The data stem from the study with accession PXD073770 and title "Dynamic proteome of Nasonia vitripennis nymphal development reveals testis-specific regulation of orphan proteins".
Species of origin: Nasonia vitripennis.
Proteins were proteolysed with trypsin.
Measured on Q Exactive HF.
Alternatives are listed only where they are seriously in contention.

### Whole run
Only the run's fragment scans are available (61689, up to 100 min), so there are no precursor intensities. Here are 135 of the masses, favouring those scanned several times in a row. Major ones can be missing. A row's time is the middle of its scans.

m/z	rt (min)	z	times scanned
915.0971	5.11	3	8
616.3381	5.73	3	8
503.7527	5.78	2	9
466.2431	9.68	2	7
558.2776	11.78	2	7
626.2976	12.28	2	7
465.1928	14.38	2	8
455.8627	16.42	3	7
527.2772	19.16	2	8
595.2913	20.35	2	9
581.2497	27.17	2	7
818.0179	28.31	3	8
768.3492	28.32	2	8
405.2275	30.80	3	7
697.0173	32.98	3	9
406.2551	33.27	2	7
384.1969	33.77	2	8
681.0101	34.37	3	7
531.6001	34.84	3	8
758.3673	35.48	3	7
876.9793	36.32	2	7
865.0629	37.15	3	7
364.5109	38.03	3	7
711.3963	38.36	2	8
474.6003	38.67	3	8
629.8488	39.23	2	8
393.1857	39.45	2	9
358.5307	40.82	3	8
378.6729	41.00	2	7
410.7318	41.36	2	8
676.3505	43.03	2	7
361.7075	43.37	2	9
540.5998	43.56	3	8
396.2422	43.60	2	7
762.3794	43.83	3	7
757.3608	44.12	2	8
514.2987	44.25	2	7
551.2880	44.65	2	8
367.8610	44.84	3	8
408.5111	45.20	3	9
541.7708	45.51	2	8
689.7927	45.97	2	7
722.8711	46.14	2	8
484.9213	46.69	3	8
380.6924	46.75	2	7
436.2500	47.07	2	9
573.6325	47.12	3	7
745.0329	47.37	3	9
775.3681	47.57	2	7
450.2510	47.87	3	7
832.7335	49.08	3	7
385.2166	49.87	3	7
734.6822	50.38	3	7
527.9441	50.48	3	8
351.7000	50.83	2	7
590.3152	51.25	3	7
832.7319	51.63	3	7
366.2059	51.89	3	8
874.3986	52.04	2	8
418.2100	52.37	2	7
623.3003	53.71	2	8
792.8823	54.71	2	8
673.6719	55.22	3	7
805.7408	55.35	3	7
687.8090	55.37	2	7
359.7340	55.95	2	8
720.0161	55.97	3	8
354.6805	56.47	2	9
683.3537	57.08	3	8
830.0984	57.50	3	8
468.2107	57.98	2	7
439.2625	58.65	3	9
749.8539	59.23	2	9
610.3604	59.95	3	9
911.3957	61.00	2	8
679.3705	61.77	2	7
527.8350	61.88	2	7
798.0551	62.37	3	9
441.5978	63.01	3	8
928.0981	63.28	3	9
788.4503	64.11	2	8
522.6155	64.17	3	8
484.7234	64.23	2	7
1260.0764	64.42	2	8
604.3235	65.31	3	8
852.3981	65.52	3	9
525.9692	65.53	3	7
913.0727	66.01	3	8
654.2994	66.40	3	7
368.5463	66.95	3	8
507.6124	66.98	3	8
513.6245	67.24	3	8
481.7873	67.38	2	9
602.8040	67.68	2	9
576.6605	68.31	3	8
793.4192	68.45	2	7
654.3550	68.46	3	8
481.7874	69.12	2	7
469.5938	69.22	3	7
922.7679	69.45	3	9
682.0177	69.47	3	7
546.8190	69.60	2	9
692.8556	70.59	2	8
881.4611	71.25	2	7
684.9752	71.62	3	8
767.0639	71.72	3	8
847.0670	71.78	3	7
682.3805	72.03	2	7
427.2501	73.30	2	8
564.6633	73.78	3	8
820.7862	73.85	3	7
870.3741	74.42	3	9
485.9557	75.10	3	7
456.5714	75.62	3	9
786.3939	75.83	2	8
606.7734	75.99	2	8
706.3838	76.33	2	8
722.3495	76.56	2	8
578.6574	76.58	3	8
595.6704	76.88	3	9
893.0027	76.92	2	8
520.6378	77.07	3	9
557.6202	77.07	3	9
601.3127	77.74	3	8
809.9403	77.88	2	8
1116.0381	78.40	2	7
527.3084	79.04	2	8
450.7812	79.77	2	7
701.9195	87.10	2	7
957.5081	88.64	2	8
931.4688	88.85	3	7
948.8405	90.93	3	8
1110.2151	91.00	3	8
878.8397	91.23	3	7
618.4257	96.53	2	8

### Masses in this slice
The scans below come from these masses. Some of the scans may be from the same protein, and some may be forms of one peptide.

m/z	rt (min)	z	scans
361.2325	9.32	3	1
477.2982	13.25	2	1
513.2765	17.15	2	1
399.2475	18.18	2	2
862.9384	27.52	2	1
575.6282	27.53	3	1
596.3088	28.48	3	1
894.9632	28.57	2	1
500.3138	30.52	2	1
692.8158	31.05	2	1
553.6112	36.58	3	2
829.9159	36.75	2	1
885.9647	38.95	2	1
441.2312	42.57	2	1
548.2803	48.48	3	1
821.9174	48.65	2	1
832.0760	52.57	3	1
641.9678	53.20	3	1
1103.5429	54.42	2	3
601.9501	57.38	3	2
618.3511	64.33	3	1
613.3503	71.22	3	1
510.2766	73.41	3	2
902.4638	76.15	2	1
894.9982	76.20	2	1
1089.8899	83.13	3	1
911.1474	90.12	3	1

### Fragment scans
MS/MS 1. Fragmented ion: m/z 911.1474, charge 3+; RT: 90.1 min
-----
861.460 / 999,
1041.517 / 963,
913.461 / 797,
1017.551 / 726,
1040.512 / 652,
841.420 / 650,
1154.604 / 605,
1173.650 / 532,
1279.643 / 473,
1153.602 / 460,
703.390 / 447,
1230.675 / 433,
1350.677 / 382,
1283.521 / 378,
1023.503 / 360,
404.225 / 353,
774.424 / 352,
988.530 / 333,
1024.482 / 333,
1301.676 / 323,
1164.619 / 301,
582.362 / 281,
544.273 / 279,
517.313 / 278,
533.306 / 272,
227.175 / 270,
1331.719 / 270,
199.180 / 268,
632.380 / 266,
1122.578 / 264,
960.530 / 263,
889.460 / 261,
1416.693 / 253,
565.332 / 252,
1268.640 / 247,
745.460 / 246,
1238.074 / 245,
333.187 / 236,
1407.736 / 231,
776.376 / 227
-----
Candidate sequences:
1. AGNILLGEDGTVQIADFGVSAWLATGR, 90%
From: non-specific serine/threonine protein kinase (A0A7M7H8M9)
Peak assignments:
ion	m/z
IL-CO internal	199.180
IL internal	227.175
y3	333.187
y4	404.225
y5	517.313
b6-NH3	565.332
b6	582.362
y6	703.390
y7	774.424
y8	861.460
y9	960.530
y10	1017.551
b11-H2O	1023.503
b11-NH3	1024.482
b11	1041.517
b12-H2O	1122.578
y11	1164.619
b13	1268.640
y12	1279.643
y13	1350.677

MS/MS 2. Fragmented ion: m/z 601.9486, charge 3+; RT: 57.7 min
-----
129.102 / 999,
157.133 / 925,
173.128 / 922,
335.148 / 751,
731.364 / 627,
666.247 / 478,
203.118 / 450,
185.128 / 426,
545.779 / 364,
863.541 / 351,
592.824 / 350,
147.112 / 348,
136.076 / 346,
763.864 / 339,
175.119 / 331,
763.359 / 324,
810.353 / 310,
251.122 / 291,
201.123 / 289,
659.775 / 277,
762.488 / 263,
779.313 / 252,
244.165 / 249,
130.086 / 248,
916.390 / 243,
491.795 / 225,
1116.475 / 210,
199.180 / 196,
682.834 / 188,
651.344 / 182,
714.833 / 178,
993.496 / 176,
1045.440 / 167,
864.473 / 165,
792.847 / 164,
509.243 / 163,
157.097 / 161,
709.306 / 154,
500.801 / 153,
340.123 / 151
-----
Candidate sequences:
1. (+42.01)-MDAWIQEAEREDLR, 55%
2. FMPAENRDNFFIM(+15.99)R, 10%
More than one peptide fits the precursor and some of the fragments.
From: Bestrophin homolog (A0A7M7QJG9), if the peptide is right
Peak assignments for the leading candidate:
ion	m/z
y1	175.119
y8++	509.243
b7	916.390
b9	1116.475

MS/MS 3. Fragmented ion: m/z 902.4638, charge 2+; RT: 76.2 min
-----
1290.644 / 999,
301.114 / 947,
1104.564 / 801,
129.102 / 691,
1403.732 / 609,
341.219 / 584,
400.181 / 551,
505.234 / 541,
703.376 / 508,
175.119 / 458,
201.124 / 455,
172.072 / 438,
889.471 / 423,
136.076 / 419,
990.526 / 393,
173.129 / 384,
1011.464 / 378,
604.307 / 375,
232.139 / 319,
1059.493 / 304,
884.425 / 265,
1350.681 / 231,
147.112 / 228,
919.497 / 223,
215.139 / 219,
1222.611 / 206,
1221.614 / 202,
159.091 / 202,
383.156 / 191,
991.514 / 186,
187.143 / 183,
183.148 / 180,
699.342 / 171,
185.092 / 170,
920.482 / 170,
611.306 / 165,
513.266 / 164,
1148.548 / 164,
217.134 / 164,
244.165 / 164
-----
Candidate sequences:
1. NGEVLWNTSVVVGTDGR picked at isotope +1, 90%
From: Beta-ureidopropionase (100114526, A0A7M7G229)
Peak assignments:
ion	m/z
immonium W	159.091
b2	172.072
y1	175.119
y2	232.139
b3	301.114
b4-NH3	383.156
b4	400.181
y5	505.234
b5	513.266
y6	604.307
b6	699.342
y7	703.376
y9	889.471
y10	990.526
y11	1104.564
y12	1290.644
y13	1403.732

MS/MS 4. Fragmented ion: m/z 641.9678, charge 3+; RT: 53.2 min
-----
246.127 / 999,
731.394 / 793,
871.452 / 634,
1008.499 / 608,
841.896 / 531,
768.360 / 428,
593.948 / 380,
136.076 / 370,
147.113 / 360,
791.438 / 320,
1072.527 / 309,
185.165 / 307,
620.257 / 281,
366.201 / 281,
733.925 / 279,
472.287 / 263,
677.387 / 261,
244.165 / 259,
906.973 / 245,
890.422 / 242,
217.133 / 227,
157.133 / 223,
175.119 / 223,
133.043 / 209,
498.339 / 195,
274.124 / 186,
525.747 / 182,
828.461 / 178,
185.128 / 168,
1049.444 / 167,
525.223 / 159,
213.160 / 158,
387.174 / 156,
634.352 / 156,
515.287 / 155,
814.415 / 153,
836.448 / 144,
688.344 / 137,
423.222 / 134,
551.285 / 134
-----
Candidate sequences:
1. SGPFC(+57.02)RPDFEPSSEALK, 90%
From: NEDD8-activating enzyme E1 catalytic subunit (100117161, A0A7M7HGA5)
Peak assignments:
ion	m/z
immonium C(cam)	133.043
y1	147.113
y7++	366.201
y15+++	593.948
y12++	688.344
y7	731.394
y13++	768.360
y14++	841.896
y15++	890.422
Probably mixed in: C(+57.02)LGDTAIQFEK (2+), giving b2 274.124, y3 423.222, y4 551.285, y7 836.448, y9 1008.499

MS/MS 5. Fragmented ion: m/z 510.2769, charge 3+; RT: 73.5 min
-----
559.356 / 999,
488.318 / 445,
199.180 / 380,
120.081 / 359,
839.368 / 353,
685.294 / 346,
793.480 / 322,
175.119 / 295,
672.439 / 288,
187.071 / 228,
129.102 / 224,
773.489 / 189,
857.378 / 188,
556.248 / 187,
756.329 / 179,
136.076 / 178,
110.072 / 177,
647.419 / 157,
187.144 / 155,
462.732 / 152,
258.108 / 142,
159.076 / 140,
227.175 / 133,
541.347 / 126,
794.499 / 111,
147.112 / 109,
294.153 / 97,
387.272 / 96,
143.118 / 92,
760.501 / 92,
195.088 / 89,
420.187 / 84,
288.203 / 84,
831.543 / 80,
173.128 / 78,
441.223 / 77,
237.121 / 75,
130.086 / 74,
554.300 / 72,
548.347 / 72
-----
Candidate sequences:
1. HGVFDEATIATVLR, 99%
From: non-specific serine/threonine protein kinase (A0A7M7H8M9)
Peak assignments:
ion	m/z
immonium H	110.072
immonium F	120.081
y1	175.119
b2	195.088
y2	288.203
b3	294.153
y3	387.272
b8-H2O++	420.187
b4	441.223
y4	488.318
y5-H2O	541.347
b5	556.248
y5	559.356
y6	672.439
b6	685.294
b7	756.329
y7	773.489
b8-H2O	839.368
b8	857.378

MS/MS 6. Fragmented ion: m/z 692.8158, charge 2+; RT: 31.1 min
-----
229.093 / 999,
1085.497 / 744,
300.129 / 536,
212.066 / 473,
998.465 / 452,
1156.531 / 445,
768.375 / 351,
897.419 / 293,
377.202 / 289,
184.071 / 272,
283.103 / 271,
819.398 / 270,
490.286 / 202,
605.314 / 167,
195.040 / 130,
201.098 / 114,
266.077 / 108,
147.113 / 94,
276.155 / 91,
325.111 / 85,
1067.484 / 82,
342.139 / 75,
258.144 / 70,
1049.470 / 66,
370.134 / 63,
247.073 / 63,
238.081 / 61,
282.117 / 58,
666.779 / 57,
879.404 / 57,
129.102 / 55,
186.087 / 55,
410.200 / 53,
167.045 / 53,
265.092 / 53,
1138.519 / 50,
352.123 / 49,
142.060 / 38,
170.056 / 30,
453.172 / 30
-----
Candidate sequences:
1. NNASTEYDLTEK, 99%
From: 60S ribosomal protein L3 (A0A7M7HF12)
Peak assignments:
ion	m/z
y1-H2O	129.102
y1	147.113
NA internal	186.087
a2	201.098
b2-NH3	212.066
b2	229.093
y2-H2O	258.144
y2	276.155
b3-H2O	282.117
b3-NH3	283.103
b3	300.129
b4-NH3	370.134
y3	377.202
y4	490.286
y5	605.314
y6	768.375
y7-H2O	879.404
y7	897.419
y8	998.465
y9-H2O	1067.484
y9	1085.497
y10-H2O	1138.519
y10	1156.531

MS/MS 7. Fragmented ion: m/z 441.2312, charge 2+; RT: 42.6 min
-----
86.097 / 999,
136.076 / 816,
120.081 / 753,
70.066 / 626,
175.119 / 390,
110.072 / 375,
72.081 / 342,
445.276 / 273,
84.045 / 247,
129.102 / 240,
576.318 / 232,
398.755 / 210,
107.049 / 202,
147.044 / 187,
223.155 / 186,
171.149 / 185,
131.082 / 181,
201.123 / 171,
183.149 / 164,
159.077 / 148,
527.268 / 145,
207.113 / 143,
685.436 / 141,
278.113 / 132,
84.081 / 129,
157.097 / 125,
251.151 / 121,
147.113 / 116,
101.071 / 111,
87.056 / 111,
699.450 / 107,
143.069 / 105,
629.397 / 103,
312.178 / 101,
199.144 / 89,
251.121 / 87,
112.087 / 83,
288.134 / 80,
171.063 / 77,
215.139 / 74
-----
Candidate sequences:
1. ASFMGQLK, 99%
From: 60S ribosomal protein L3 (A0A7M7HF12)
Peak assignments:
ion	m/z
immonium Q-NH3	84.045
immonium K-NH3	84.081
immonium L/I	86.097
immonium Q	101.071
immonium F	120.081
y1-H2O	129.102
a2	131.082
y1	147.113
b2	159.077
b3-H2O	288.134
y4	445.276
y5	576.318

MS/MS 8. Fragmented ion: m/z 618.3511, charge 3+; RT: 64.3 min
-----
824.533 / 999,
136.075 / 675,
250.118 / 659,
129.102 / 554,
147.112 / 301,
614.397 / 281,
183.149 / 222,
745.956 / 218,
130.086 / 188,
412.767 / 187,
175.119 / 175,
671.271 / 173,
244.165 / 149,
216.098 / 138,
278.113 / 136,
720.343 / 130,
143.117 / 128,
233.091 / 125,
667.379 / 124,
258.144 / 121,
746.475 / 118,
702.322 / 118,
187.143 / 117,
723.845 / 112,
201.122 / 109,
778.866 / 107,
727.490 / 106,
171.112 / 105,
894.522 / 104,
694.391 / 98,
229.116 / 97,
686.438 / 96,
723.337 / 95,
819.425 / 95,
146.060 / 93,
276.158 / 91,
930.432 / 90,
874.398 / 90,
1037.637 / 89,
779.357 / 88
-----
Candidate sequences:
1. NTM(+15.99)PIDKNVPINLVLR, 99%
From: non-specific serine/threonine protein kinase (A0A7M7H8M9)
Peak assignments:
ion	m/z
y1	175.119
b2	216.098
y7++	412.767
y5	614.397
PIDKNV internal	667.379
b6-NH3	671.271
y13++	745.956
y7	824.533
b8	930.432
y9	1037.637

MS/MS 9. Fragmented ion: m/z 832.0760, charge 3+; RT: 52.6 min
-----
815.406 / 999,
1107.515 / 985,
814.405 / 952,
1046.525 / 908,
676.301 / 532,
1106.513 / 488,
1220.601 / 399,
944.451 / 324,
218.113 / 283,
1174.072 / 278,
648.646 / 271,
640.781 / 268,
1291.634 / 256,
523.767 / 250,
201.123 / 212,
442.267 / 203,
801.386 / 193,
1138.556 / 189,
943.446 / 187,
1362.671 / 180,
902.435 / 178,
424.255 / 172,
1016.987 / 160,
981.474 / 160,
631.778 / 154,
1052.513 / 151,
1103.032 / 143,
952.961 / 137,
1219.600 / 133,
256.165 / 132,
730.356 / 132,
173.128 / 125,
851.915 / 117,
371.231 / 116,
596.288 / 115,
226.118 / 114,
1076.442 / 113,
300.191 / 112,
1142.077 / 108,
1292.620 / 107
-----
Candidate sequences:
1. DRM(+15.99)REELAQATAAAATTTGAATAAQ picked at isotope +1, 90%
From: 60S ribosomal protein L3 (A0A7M7HF12)
Peak assignments:
ion	m/z
y2	218.113
b13++	730.356
b15++	801.386
b16++	851.915
b17++	902.435
b18-NH3++	944.451
b18++	952.961
b19++	981.474
b20++	1016.987
b21++	1052.513
b22++	1103.032
b23++	1138.556
b24++	1174.072

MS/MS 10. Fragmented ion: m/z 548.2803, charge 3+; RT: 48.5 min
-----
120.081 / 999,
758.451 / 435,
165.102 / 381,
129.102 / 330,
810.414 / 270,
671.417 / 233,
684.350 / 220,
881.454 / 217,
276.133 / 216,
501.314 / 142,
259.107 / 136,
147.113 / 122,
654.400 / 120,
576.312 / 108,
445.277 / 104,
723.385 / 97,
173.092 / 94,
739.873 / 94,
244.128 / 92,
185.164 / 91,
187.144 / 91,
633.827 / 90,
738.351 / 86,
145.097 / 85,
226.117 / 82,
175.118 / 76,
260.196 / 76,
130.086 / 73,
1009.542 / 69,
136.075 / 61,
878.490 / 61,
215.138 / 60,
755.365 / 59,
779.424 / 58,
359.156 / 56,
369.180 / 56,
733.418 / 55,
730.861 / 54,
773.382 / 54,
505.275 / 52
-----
Against scan 7, the neutral mass is about 761.37 Da heavier. Shared peaks include scan 7's y1, y4 and y5.
Candidate sequences:
1. FQTAADKASFMGQLK, 99%
From: 60S ribosomal protein L3 (A0A7M7HF12)
Peak assignments:
ion	m/z
immonium F	120.081
y1-H2O	129.102
y1-NH3	130.086
TA-CO internal	145.097
y1	147.113
TA internal	173.092
DK internal	244.128
b2-NH3	259.107
y2	260.196
b2	276.133
TAAD internal	359.156
y4	445.277
y9++	505.275
y5	576.312
y12++	633.827
y13++	684.350
y6	723.385
y14-NH3++	739.873
y7	810.414
y8	881.454
y9	1009.542

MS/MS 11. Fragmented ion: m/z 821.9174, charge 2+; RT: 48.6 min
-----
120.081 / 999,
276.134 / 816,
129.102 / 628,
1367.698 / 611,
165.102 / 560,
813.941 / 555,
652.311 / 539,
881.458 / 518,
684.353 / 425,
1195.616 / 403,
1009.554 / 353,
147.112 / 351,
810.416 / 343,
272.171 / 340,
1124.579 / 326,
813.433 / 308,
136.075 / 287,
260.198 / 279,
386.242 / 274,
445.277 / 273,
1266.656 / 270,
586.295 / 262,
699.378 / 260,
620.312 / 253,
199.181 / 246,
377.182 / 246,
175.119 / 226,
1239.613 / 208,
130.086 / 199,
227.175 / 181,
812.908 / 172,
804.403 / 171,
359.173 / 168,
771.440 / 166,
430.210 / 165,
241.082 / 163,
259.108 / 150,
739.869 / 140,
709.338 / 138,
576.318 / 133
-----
Same neutral mass as scan 10, in a different charge state and at about the same time. Shared peaks include scan 10's y1, y2, y4, y5, y7, y8, y9 and y13++.
Candidate sequences:
1. FQTAADKASFMGQLK, 99%
From: 60S ribosomal protein L3 (A0A7M7HF12)
Peak assignments:
ion	m/z
immonium F	120.081
y1-H2O	129.102
y1-NH3	130.086
y1	147.112
b2-NH3	259.108
y2	260.198
b2	276.134
b3-H2O	359.173
b3	377.182
b4-H2O	430.210
y4	445.277
y5	576.318
y13++	684.353
b14-H2O++	739.869
y7	810.416
prec-H2O++	812.908
y8	881.458
y9	1009.554
y10	1124.579
y11	1195.616
y12	1266.656
y13	1367.698

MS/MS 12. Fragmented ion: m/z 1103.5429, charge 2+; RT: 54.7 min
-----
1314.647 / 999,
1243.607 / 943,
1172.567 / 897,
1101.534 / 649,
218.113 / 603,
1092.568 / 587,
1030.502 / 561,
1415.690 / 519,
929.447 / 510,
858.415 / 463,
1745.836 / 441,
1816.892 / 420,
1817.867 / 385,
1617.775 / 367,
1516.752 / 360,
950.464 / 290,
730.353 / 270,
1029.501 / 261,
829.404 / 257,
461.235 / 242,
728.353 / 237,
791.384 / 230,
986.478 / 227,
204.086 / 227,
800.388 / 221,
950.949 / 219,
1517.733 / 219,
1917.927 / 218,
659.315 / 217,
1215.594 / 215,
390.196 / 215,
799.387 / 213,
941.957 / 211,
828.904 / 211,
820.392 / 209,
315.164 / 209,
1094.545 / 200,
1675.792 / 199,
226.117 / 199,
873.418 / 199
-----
Candidate sequences:
1. MREELAQATAAAATTTGAATAAQ, 98%
From: 60S ribosomal protein L3 (A0A7M7HF12)
Peak assignments:
ion	m/z
y2	218.113
ATAA internal	315.164
y4	390.196
y5	461.235
b5	659.315
b6	730.353
y9	791.384
b16-H2O++	800.388
b17-H2O++	828.904
b17-NH3++	829.404
b7	858.415
b18++	873.418
b8	929.447
b20-H2O++	950.464
b20-NH3++	950.949
b21-NH3++	986.478
y22-NH3++	1029.501
b9	1030.502
prec-H2O++	1094.545
b10	1101.534
b11	1172.567
b12	1243.607
b13	1314.647
b14	1415.690
b15	1516.752
b16	1617.775
b18	1745.836
b19	1816.892
b20	1917.927

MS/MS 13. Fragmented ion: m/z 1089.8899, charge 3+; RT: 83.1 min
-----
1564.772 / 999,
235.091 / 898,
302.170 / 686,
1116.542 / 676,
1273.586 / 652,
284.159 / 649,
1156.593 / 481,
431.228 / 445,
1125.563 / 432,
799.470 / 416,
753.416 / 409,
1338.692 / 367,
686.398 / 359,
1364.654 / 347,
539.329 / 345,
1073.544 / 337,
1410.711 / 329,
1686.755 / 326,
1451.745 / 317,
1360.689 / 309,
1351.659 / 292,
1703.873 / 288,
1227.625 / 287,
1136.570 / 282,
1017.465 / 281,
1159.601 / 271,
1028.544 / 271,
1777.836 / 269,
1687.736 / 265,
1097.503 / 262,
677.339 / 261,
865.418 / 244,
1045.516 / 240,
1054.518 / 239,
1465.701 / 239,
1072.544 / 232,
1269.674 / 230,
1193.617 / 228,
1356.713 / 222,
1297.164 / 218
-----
Candidate sequences:
1. TVTFPLNSGHAPNEVPDDKALIGFAQISITD, 60%
From: non-specific serine/threonine protein kinase (A0A7M7H8M9), if the peptide is right
Peak assignments:
ion	m/z
y2	235.091
b3-H2O	284.159
b3	302.170
b4-H2O	431.228
b10	1054.518
b11	1125.563
b26-H2O++	1351.659
b26++	1360.689
b28-H2O++	1451.745
b14	1465.701
b15	1564.772
y16	1703.873

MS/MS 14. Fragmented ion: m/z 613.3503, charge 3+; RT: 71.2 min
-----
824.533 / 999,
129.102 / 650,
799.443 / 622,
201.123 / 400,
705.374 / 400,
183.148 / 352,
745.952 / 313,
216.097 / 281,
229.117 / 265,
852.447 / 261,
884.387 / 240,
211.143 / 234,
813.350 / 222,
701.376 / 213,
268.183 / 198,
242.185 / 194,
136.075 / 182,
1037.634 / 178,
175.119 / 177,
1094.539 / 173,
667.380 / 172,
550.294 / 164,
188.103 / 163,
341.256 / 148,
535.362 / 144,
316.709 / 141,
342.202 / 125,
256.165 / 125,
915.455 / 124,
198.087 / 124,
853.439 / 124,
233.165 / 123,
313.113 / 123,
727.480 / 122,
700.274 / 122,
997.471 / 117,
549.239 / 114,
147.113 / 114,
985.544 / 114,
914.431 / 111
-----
Candidate sequences:
1. NTMPIDKNVPINLVLR picked at isotope +1, 90%
From: non-specific serine/threonine protein kinase (A0A7M7H8M9)
Peak assignments:
ion	m/z
y1	175.119
a2	188.103
b2-H2O	198.087
b2	216.097
PIDKNV internal	667.380
y6	727.480
y13++	745.952
y7	824.533
b8	914.431
y9	1037.634

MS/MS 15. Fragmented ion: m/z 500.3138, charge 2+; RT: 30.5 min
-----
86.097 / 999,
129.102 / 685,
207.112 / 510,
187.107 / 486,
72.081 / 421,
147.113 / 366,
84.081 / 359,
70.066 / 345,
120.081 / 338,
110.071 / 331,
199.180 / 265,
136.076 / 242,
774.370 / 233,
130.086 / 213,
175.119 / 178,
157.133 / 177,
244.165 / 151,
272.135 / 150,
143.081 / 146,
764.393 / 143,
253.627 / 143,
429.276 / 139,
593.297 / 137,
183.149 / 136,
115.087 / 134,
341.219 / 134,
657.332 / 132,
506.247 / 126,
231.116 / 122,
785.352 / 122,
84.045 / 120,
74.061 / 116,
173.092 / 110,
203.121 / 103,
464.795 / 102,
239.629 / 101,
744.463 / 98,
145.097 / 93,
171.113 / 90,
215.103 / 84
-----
Candidate sequences:
1. AALEKINLK, 99%
From: 60S ribosomal protein L3 (A0A7M7HF12)
Peak assignments:
ion	m/z
immonium E-H2O	84.045
immonium K-NH3	84.081
immonium L/I	86.097
a2	115.087
y1-H2O	129.102
y1-NH3	130.086
b2	143.081
y1	147.113
y4++	244.165
INL internal	341.219
y7++	429.276
y8++	464.795
y6	744.463

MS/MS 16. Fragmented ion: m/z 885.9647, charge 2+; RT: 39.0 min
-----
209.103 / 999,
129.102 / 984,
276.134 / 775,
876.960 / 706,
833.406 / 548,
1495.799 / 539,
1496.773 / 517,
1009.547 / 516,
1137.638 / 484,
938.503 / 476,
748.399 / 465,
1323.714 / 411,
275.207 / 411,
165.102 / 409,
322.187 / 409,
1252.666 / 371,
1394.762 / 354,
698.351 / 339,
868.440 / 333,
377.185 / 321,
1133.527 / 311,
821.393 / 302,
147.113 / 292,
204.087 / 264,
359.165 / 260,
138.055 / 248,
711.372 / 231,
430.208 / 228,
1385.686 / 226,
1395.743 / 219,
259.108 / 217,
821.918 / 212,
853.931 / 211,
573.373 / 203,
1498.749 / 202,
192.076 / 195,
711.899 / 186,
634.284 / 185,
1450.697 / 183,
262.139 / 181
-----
Compared with scan 11, the neutral mass is about 128.09 Da heavier. Recurring here: scan 11's b2, b3 and y1. Shifted by that mass: that scan's y4 to 573.373 (y5 here), y7 to 938.503 (y8 here), y8 to 1009.547 (y9 here), y9 to 1137.638 (y10 here), y10 to 1252.666 (y11 here).
Candidate sequences:
1. FQTAADKASFMGQLKK, 99%
From: 60S ribosomal protein L3 (A0A7M7HF12)
Peak assignments:
ion	m/z
y1-H2O	129.102
y1	147.113
b2-NH3	259.108
y2	275.207
b2	276.134
b3-H2O	359.165
b3	377.185
b4-H2O	430.208
y5	573.373
b6	634.284
y14++	748.399
b8	833.406
prec-H2O++	876.960
y8	938.503
y9	1009.547
y10	1137.638
y11	1252.666
y12	1323.714
y13	1394.762
y14	1495.799

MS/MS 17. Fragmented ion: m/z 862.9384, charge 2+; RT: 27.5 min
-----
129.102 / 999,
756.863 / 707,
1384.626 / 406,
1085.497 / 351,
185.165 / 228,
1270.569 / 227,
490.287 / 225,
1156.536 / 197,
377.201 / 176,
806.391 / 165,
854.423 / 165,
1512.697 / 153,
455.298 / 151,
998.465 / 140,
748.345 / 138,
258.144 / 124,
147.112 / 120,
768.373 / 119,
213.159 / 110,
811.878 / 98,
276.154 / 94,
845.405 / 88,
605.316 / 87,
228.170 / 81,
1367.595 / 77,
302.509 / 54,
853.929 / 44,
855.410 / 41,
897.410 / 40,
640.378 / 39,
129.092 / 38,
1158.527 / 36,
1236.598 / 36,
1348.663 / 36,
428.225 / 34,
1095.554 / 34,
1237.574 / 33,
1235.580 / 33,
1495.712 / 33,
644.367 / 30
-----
Relative to scan 6, the neutral mass is about 340.25 Da heavier. Recurring here: that scan's y3, y4, y5, y6, y7, y8, y9 and y10. Shifted by that mass: scan 6's b3 to 640.378 (b6 here).
Candidate sequences:
1. IVKNNASTEYDLTEK, 99%
From: 60S ribosomal protein L3 (A0A7M7HF12)
Peak assignments:
ion	m/z
y1-H2O	129.102
y1	147.112
a2	185.165
b2	213.159
VK internal	228.170
y2-H2O	258.144
y2	276.154
y3	377.201
KNNA internal	428.225
b4	455.298
y4	490.287
y5	605.316
b6	640.378
y13-NH3++	748.345
y13++	756.863
y6	768.373
y14++	806.391
prec-H2O++	853.929
prec-NH3++	854.423
y7	897.410
y8	998.465
y9	1085.497
y10	1156.536
b11	1235.580
y11	1270.569
b12	1348.663
y12-NH3	1367.595
y12	1384.626
y13-NH3	1495.712
y13	1512.697

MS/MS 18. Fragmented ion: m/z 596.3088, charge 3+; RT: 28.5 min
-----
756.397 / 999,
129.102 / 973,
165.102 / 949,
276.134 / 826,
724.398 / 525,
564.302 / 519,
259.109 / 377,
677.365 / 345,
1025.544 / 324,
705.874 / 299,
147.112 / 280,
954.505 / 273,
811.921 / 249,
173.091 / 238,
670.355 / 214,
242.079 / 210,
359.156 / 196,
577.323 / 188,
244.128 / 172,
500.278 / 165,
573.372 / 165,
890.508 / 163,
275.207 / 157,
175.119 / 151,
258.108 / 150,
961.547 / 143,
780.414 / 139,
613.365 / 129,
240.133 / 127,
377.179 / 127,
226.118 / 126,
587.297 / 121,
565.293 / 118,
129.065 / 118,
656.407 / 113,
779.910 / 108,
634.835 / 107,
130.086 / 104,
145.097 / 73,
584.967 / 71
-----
Compared with scan 16, this peptide measures about 15.99 Da heavier. Recurring here: that scan's b2, b3, y1, y2 and y5. Moved by the same mass, divided by the ion's charge: scan 16's y8 to 954.505, y9 to 1025.544, y14++ to 756.397.
Candidate sequences:
1. FQTAADKASFM(+15.99)GQLKK, 99%
From: 60S ribosomal protein L3 (A0A7M7HF12)
Peak assignments:
ion	m/z
y1-H2O	129.102
y1-NH3	130.086
TA-CO internal	145.097
y1	147.112
TA internal	173.091
DK internal	244.128
AAD internal	258.108
b2-NH3	259.109
y2	275.207
b2	276.134
TAAD internal	359.156
b3	377.179
y5	573.372
y10++	577.323
y11++	634.835
y6-CH4SO	656.407
y12++	670.355
y13++	705.874
y14-CH4SO++	724.398
y14++	756.397
y8-CH4SO	890.508
y8	954.505
y9-CH4SO	961.547
y9	1025.544

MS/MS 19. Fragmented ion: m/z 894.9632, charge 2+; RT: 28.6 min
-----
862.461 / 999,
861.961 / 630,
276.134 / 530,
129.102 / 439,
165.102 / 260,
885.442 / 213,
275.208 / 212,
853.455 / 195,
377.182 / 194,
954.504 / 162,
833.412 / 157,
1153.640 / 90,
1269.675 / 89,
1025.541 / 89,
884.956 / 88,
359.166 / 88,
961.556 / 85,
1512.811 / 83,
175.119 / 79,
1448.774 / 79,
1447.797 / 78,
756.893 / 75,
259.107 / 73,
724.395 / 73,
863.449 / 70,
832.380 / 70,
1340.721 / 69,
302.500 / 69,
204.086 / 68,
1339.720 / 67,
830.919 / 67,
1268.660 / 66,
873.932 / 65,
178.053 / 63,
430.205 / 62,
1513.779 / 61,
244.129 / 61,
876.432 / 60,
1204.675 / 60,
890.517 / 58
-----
Candidate sequences:
1. FQTAADKASFM(+15.99)GQLKK picked at isotope +2, 99%
From: 60S ribosomal protein L3 (A0A7M7HF12)
Peak assignments:
ion	m/z
y1-H2O	129.102
TAA internal	244.129
b2-NH3	259.107
y2	275.208
b2	276.134
b3-H2O	359.166
b3	377.182
b4-H2O	430.205
b8	833.412
prec-CH4SO++	861.961
prec-CH4SO++ 13C	862.461
prec-H2O++	884.956
prec-NH3++	885.442
y8	954.504
y9	1025.541
y10	1153.640
y11-CH4SO	1204.675
y11	1268.660
y12	1339.720
y12 13C	1340.721
y14-CH4SO	1447.797

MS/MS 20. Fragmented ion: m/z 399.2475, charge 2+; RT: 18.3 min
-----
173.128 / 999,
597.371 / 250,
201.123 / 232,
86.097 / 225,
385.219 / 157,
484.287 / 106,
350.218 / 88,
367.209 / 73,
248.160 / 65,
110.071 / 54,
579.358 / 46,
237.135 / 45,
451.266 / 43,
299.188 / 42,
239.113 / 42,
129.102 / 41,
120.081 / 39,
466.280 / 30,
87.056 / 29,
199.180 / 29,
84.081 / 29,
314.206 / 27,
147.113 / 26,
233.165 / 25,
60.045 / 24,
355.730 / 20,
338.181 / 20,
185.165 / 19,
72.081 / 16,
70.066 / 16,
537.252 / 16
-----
Candidate sequences:
1. SLLVHTK, 90%
From: 60S ribosomal protein L3 (A0A7M7HF12)
Peak assignments:
ion	m/z
a1	60.045
immonium V	72.081
immonium K-NH3	84.081
immonium L/I	86.097
immonium H	110.071
y1-H2O	129.102
y1	147.113
a2	173.128
b2	201.123
VH internal	237.135
HT internal	239.113
y2	248.160
y5++	299.188
b3	314.206
VHT internal	338.181
LVH internal	350.218
y6++	355.730
y3-H2O	367.209
y3	385.219
LVHT internal	451.266
y4-H2O	466.280
y4	484.287
y5-H2O	579.358
y5	597.371

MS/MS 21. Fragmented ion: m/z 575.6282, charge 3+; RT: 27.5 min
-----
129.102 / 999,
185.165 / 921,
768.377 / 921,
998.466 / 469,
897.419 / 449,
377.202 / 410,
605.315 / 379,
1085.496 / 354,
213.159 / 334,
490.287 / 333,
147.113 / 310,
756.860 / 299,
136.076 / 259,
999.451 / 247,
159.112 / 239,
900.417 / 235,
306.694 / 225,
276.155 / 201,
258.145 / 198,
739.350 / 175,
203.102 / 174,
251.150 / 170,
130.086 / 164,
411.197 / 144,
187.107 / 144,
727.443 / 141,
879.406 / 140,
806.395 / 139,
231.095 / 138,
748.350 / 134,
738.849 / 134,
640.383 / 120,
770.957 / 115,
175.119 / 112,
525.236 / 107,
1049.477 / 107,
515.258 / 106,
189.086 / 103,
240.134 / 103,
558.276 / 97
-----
The same neutral mass as scan 17, in a different charge state and at about the same time. Recurring here: that scan's y4, y5, y6, y7, y8, y9, y13++ and y14++.
Candidate sequences:
1. IVKNNASTEYDLTEK, 99%
From: 60S ribosomal protein L3 (A0A7M7HF12)
Peak assignments:
ion	m/z
y1-H2O	129.102
y1-NH3	130.086
immonium Y	136.076
y1	147.113
a2	185.165
ST internal	189.086
TE-CO internal	203.102
b2	213.159
TE internal	231.095
y2-H2O	258.145
y2	276.155
y3	377.202
y4	490.287
y5	605.315
b6	640.383
y13-NH3++	748.350
y13++	756.860
y6	768.377
y14++	806.395
y7-H2O	879.406
y7	897.419
y8	998.466
y9	1085.496

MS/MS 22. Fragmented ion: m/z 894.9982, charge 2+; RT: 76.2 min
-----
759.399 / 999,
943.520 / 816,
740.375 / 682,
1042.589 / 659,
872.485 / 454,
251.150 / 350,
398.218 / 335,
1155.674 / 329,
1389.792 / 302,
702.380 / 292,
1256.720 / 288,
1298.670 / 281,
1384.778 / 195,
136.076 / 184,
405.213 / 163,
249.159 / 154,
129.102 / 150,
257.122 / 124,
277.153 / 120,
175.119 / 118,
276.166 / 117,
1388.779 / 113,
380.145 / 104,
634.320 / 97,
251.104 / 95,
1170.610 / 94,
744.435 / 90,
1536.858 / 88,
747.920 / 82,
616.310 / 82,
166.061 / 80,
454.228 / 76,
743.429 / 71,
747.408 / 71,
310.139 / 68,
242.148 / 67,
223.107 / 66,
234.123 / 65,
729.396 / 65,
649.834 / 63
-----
Candidate sequences:
1. YLQQTLVAIGPSLETR, 99%
From: non-specific serine/threonine protein kinase (A0A7M7H8M9)
Peak assignments:
ion	m/z
immonium Y	136.076
y1	175.119
LQ internal	242.148
a2	249.159
QQ internal	257.122
y2	276.166
b2	277.153
b3	405.213
b5-H2O	616.310
b5	634.320
y6	702.380
b6-H2O	729.396
b6	747.408
y14-H2O++	747.920
y7	759.399
y8	872.485
y9	943.520
y10	1042.589
y11	1155.674
y12	1256.720
b13	1384.778

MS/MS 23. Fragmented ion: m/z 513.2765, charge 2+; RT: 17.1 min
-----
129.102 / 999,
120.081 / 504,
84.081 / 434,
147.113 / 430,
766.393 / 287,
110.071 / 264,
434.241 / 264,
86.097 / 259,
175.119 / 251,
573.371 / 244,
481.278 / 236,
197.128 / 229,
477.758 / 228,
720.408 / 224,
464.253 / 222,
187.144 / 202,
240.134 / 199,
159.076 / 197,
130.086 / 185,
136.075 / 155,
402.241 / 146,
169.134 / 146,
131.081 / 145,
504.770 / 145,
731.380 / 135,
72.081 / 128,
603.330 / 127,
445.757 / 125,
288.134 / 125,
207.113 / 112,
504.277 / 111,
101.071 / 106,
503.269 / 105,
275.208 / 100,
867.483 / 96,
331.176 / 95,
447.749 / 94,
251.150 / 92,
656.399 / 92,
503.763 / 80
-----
Relative to scan 18, the neutral mass is about 761.37 Da lighter. Shared peaks include scan 18's y1, y2 and y5.
Candidate sequences:
1. ASFM(+15.99)GQLKK, 99%
From: 60S ribosomal protein L3 (A0A7M7HF12)
Peak assignments:
ion	m/z
immonium K-NH3	84.081
immonium L/I	86.097
immonium Q	101.071
immonium F	120.081
y1-H2O	129.102
y1-NH3	130.086
a2	131.081
y1	147.113
b2	159.076
y2	275.208
b3-H2O	288.134
y7-CH4SO++	402.241
y7++	434.241
y8-CH4SO++	445.757
y8++	477.758
prec-CH4SO++	481.278
y5	573.371
y6	720.408
y7	867.483

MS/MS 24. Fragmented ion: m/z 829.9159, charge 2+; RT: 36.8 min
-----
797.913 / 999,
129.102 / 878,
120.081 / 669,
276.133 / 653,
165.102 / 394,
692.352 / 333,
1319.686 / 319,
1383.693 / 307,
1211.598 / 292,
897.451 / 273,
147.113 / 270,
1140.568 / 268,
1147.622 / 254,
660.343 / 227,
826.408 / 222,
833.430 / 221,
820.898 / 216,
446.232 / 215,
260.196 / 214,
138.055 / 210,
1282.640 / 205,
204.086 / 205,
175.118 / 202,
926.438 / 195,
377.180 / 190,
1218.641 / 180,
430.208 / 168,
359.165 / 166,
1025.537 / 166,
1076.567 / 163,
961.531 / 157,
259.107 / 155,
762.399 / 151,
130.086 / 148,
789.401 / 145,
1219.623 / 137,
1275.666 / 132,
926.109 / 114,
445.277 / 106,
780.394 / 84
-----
Compared with scan 11, this peptide measures about 16.00 Da heavier. Recurring here: that scan's b2, b3, y1, y2 and y4. Moved by the same mass: scan 11's y7 to 826.408, y8 to 897.451, y9 to 1025.537, y10 to 1140.568, y11 to 1211.598.
Candidate sequences:
1. FQTAADKASFM(+15.99)GQLK, 99%
From: 60S ribosomal protein L3 (A0A7M7HF12)
Peak assignments:
ion	m/z
immonium F	120.081
y1-H2O	129.102
y1-NH3	130.086
y1	147.113
b2-NH3	259.107
y2	260.196
b2	276.133
b3-H2O	359.165
b3	377.180
b4-H2O	430.208
y4	445.277
y13++	692.352
prec-CH4SO++	797.913
prec-H2O++	820.898
y7	826.408
y8	897.451
y9	1025.537
y10-CH4SO	1076.567
y10	1140.568
y11	1211.598
y12-CH4SO	1218.641
y12	1282.640
y13-CH4SO	1319.686
y13	1383.693

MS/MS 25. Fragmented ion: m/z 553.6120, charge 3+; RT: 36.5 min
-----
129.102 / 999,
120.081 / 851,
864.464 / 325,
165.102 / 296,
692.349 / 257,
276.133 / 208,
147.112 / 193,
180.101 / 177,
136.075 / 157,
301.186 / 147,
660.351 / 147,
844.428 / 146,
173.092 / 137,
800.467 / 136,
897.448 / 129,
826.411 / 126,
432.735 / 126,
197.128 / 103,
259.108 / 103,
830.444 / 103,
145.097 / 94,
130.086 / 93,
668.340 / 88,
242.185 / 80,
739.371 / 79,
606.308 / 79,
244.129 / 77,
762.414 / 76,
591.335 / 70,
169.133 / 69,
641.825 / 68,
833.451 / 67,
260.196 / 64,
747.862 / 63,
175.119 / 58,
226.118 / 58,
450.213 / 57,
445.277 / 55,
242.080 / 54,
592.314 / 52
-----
Same neutral mass as scan 24, in a different charge state and at about the same time. Shared peaks include that scan's b2, y1, y2, y4, y7, y8 and y13++.
Candidate sequences:
1. FQTAADKASFM(+15.99)GQLK, 99%
From: 60S ribosomal protein L3 (A0A7M7HF12)
Peak assignments:
ion	m/z
immonium F	120.081
y1-H2O	129.102
y1-NH3	130.086
y1	147.112
TAA-H2O internal	226.118
y2-H2O	242.185
TAA internal	244.129
b2-NH3	259.108
y2	260.196
b2	276.133
y4	445.277
y5	592.314
y11++	606.308
y12++	641.825
y13-CH4SO++	660.351
y13++	692.349
y6	739.371
b14-H2O++	747.862
y7-CH4SO	762.414
y7	826.411
y8-CH4SO	833.451
y8	897.448

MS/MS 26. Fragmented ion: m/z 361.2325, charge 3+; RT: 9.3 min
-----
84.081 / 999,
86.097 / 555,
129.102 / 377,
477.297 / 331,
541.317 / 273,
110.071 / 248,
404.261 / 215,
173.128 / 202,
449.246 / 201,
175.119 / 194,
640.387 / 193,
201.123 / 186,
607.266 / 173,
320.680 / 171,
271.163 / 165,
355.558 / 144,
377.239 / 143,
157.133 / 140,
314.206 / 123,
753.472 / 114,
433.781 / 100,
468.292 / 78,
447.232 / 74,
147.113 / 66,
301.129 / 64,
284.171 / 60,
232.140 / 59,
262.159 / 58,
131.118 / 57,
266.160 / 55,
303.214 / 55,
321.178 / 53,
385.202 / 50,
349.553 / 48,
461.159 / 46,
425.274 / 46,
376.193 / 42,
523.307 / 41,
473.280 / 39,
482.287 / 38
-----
Candidate sequences:
1. KSLLVHTKR, 99%
From: 60S ribosomal protein L3 (A0A7M7HF12)
Peak assignments:
ion	m/z
immonium K-NH3	84.081
immonium L/I	86.097
immonium H	110.071
SL-CO internal	173.128
y1	175.119
SL internal	201.123
y4-H2O++	262.159
y4++	271.163
y2	303.214
SLL internal	314.206
prec-NH3+++	355.558
y6++	377.239
y3	404.261
b4-NH3	425.274
y7++	433.781
y8-H2O++	468.292
y8++	477.297
y4-H2O	523.307
y4	541.317
y5	640.387
y6	753.472

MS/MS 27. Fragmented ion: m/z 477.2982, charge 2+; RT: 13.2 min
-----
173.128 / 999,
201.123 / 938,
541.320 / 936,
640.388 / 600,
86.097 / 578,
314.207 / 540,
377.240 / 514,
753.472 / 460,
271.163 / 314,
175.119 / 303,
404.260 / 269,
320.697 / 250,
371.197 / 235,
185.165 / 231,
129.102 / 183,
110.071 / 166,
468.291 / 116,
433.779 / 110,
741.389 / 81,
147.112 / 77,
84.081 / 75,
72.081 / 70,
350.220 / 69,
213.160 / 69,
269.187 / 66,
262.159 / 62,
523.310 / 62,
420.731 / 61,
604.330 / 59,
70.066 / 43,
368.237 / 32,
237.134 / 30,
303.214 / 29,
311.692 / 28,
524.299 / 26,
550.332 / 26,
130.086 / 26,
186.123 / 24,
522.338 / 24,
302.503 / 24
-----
Relative to scan 26, this peptide measures about 128.09 Da lighter. Recurring here: that scan's y2, y3, y4, y4++, y5, y6, y6++ and y7++.
Candidate sequences:
1. SLLVHTKR, 99%
From: 60S ribosomal protein L3 (A0A7M7HF12)
Peak assignments:
ion	m/z
immonium V	72.081
immonium K-NH3	84.081
immonium L/I	86.097
immonium H	110.071
a2	173.128
y1	175.119
LV-CO internal	185.165
b2	201.123
LV internal	213.160
VH internal	237.134
y4-H2O++	262.159
y4++	271.163
y2	303.214
y5-H2O++	311.692
b3	314.207
y5++	320.697
LVH internal	350.220
y6-H2O++	368.237
y6++	377.240
y3	404.260
y7++	433.779
prec-H2O++	468.291
a5	522.338
y4-H2O	523.310
y4	541.320
b5	550.332
y5	640.388
y6	753.472

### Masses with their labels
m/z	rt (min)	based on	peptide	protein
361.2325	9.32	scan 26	KSLLVHTKR	60S ribosomal protein L3 (A0A7M7HF12)
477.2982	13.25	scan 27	SLLVHTKR	60S ribosomal protein L3 (A0A7M7HF12)
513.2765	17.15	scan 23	ASFM(+15.99)GQLKK	60S ribosomal protein L3 (A0A7M7HF12)
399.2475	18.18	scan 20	SLLVHTK	60S ribosomal protein L3 (A0A7M7HF12)
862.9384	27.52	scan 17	IVKNNASTEYDLTEK	60S ribosomal protein L3 (A0A7M7HF12)
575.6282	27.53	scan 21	IVKNNASTEYDLTEK	60S ribosomal protein L3 (A0A7M7HF12)
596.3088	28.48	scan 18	FQTAADKASFM(+15.99)GQLKK	60S ribosomal protein L3 (A0A7M7HF12)
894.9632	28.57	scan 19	FQTAADKASFM(+15.99)GQLKK picked at isotope +2	60S ribosomal protein L3 (A0A7M7HF12)
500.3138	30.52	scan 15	AALEKINLK	60S ribosomal protein L3 (A0A7M7HF12)
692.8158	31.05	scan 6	NNASTEYDLTEK	60S ribosomal protein L3 (A0A7M7HF12)
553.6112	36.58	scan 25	FQTAADKASFM(+15.99)GQLK	60S ribosomal protein L3 (A0A7M7HF12)
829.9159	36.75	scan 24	FQTAADKASFM(+15.99)GQLK	60S ribosomal protein L3 (A0A7M7HF12)
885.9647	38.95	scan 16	FQTAADKASFMGQLKK	60S ribosomal protein L3 (A0A7M7HF12)
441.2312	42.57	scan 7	ASFMGQLK	60S ribosomal protein L3 (A0A7M7HF12)
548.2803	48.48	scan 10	FQTAADKASFMGQLK	60S ribosomal protein L3 (A0A7M7HF12)
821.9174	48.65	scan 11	FQTAADKASFMGQLK	60S ribosomal protein L3 (A0A7M7HF12)
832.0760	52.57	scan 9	DRM(+15.99)REELAQATAAAATTTGAATAAQ picked at isotope +1	60S ribosomal protein L3 (A0A7M7HF12)
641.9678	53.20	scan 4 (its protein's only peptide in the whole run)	SGPFC(+57.02)RPDFEPSSEALK	NEDD8-activating enzyme E1 catalytic subunit (A0A7M7HGA5) (rests on one peptide)
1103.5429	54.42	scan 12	MREELAQATAAAATTTGAATAAQ	60S ribosomal protein L3 (A0A7M7HF12)
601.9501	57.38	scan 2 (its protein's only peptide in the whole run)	(+42.01)-MDAWIQEAEREDLR (uncertain)	Bestrophin homolog (A0A7M7QJG9), if the peptide is right (rests on one peptide)
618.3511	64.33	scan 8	NTM(+15.99)PIDKNVPINLVLR	non-specific serine/threonine protein kinase (A0A7M7H8M9)
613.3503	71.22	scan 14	NTMPIDKNVPINLVLR picked at isotope +1	non-specific serine/threonine protein kinase (A0A7M7H8M9)
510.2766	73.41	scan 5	HGVFDEATIATVLR	non-specific serine/threonine protein kinase (A0A7M7H8M9)
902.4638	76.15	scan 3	NGEVLWNTSVVVGTDGR picked at isotope +1	Beta-ureidopropionase (A0A7M7G229)
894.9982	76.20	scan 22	YLQQTLVAIGPSLETR	non-specific serine/threonine protein kinase (A0A7M7H8M9)
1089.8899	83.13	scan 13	TVTFPLNSGHAPNEVPDDKALIGFAQISITD (uncertain)	non-specific serine/threonine protein kinase (A0A7M7H8M9), if the peptide is right
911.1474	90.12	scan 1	AGNILLGEDGTVQIADFGVSAWLATGR	non-specific serine/threonine protein kinase (A0A7M7H8M9)

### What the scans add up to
- Scans 1, 5, 8, 14 and 22: 4 peptides of non-specific serine/threonine protein kinase (A0A7M7H8M9). These scans cover residues 366-379, 400-426, 553-568 and 642-657 of its 746 residues. Scan 13 may belong here too.
- Scans 6, 7, 9, 10, 11, 12, 15, 16, 17, 18, 19, 20, 21, 23, 24, 25, 26 and 27: 12 peptides of 60S ribosomal protein L3 (A0A7M7HF12). These scans cover residues 285-299, 336-353 and 366-406 of its 406 residues.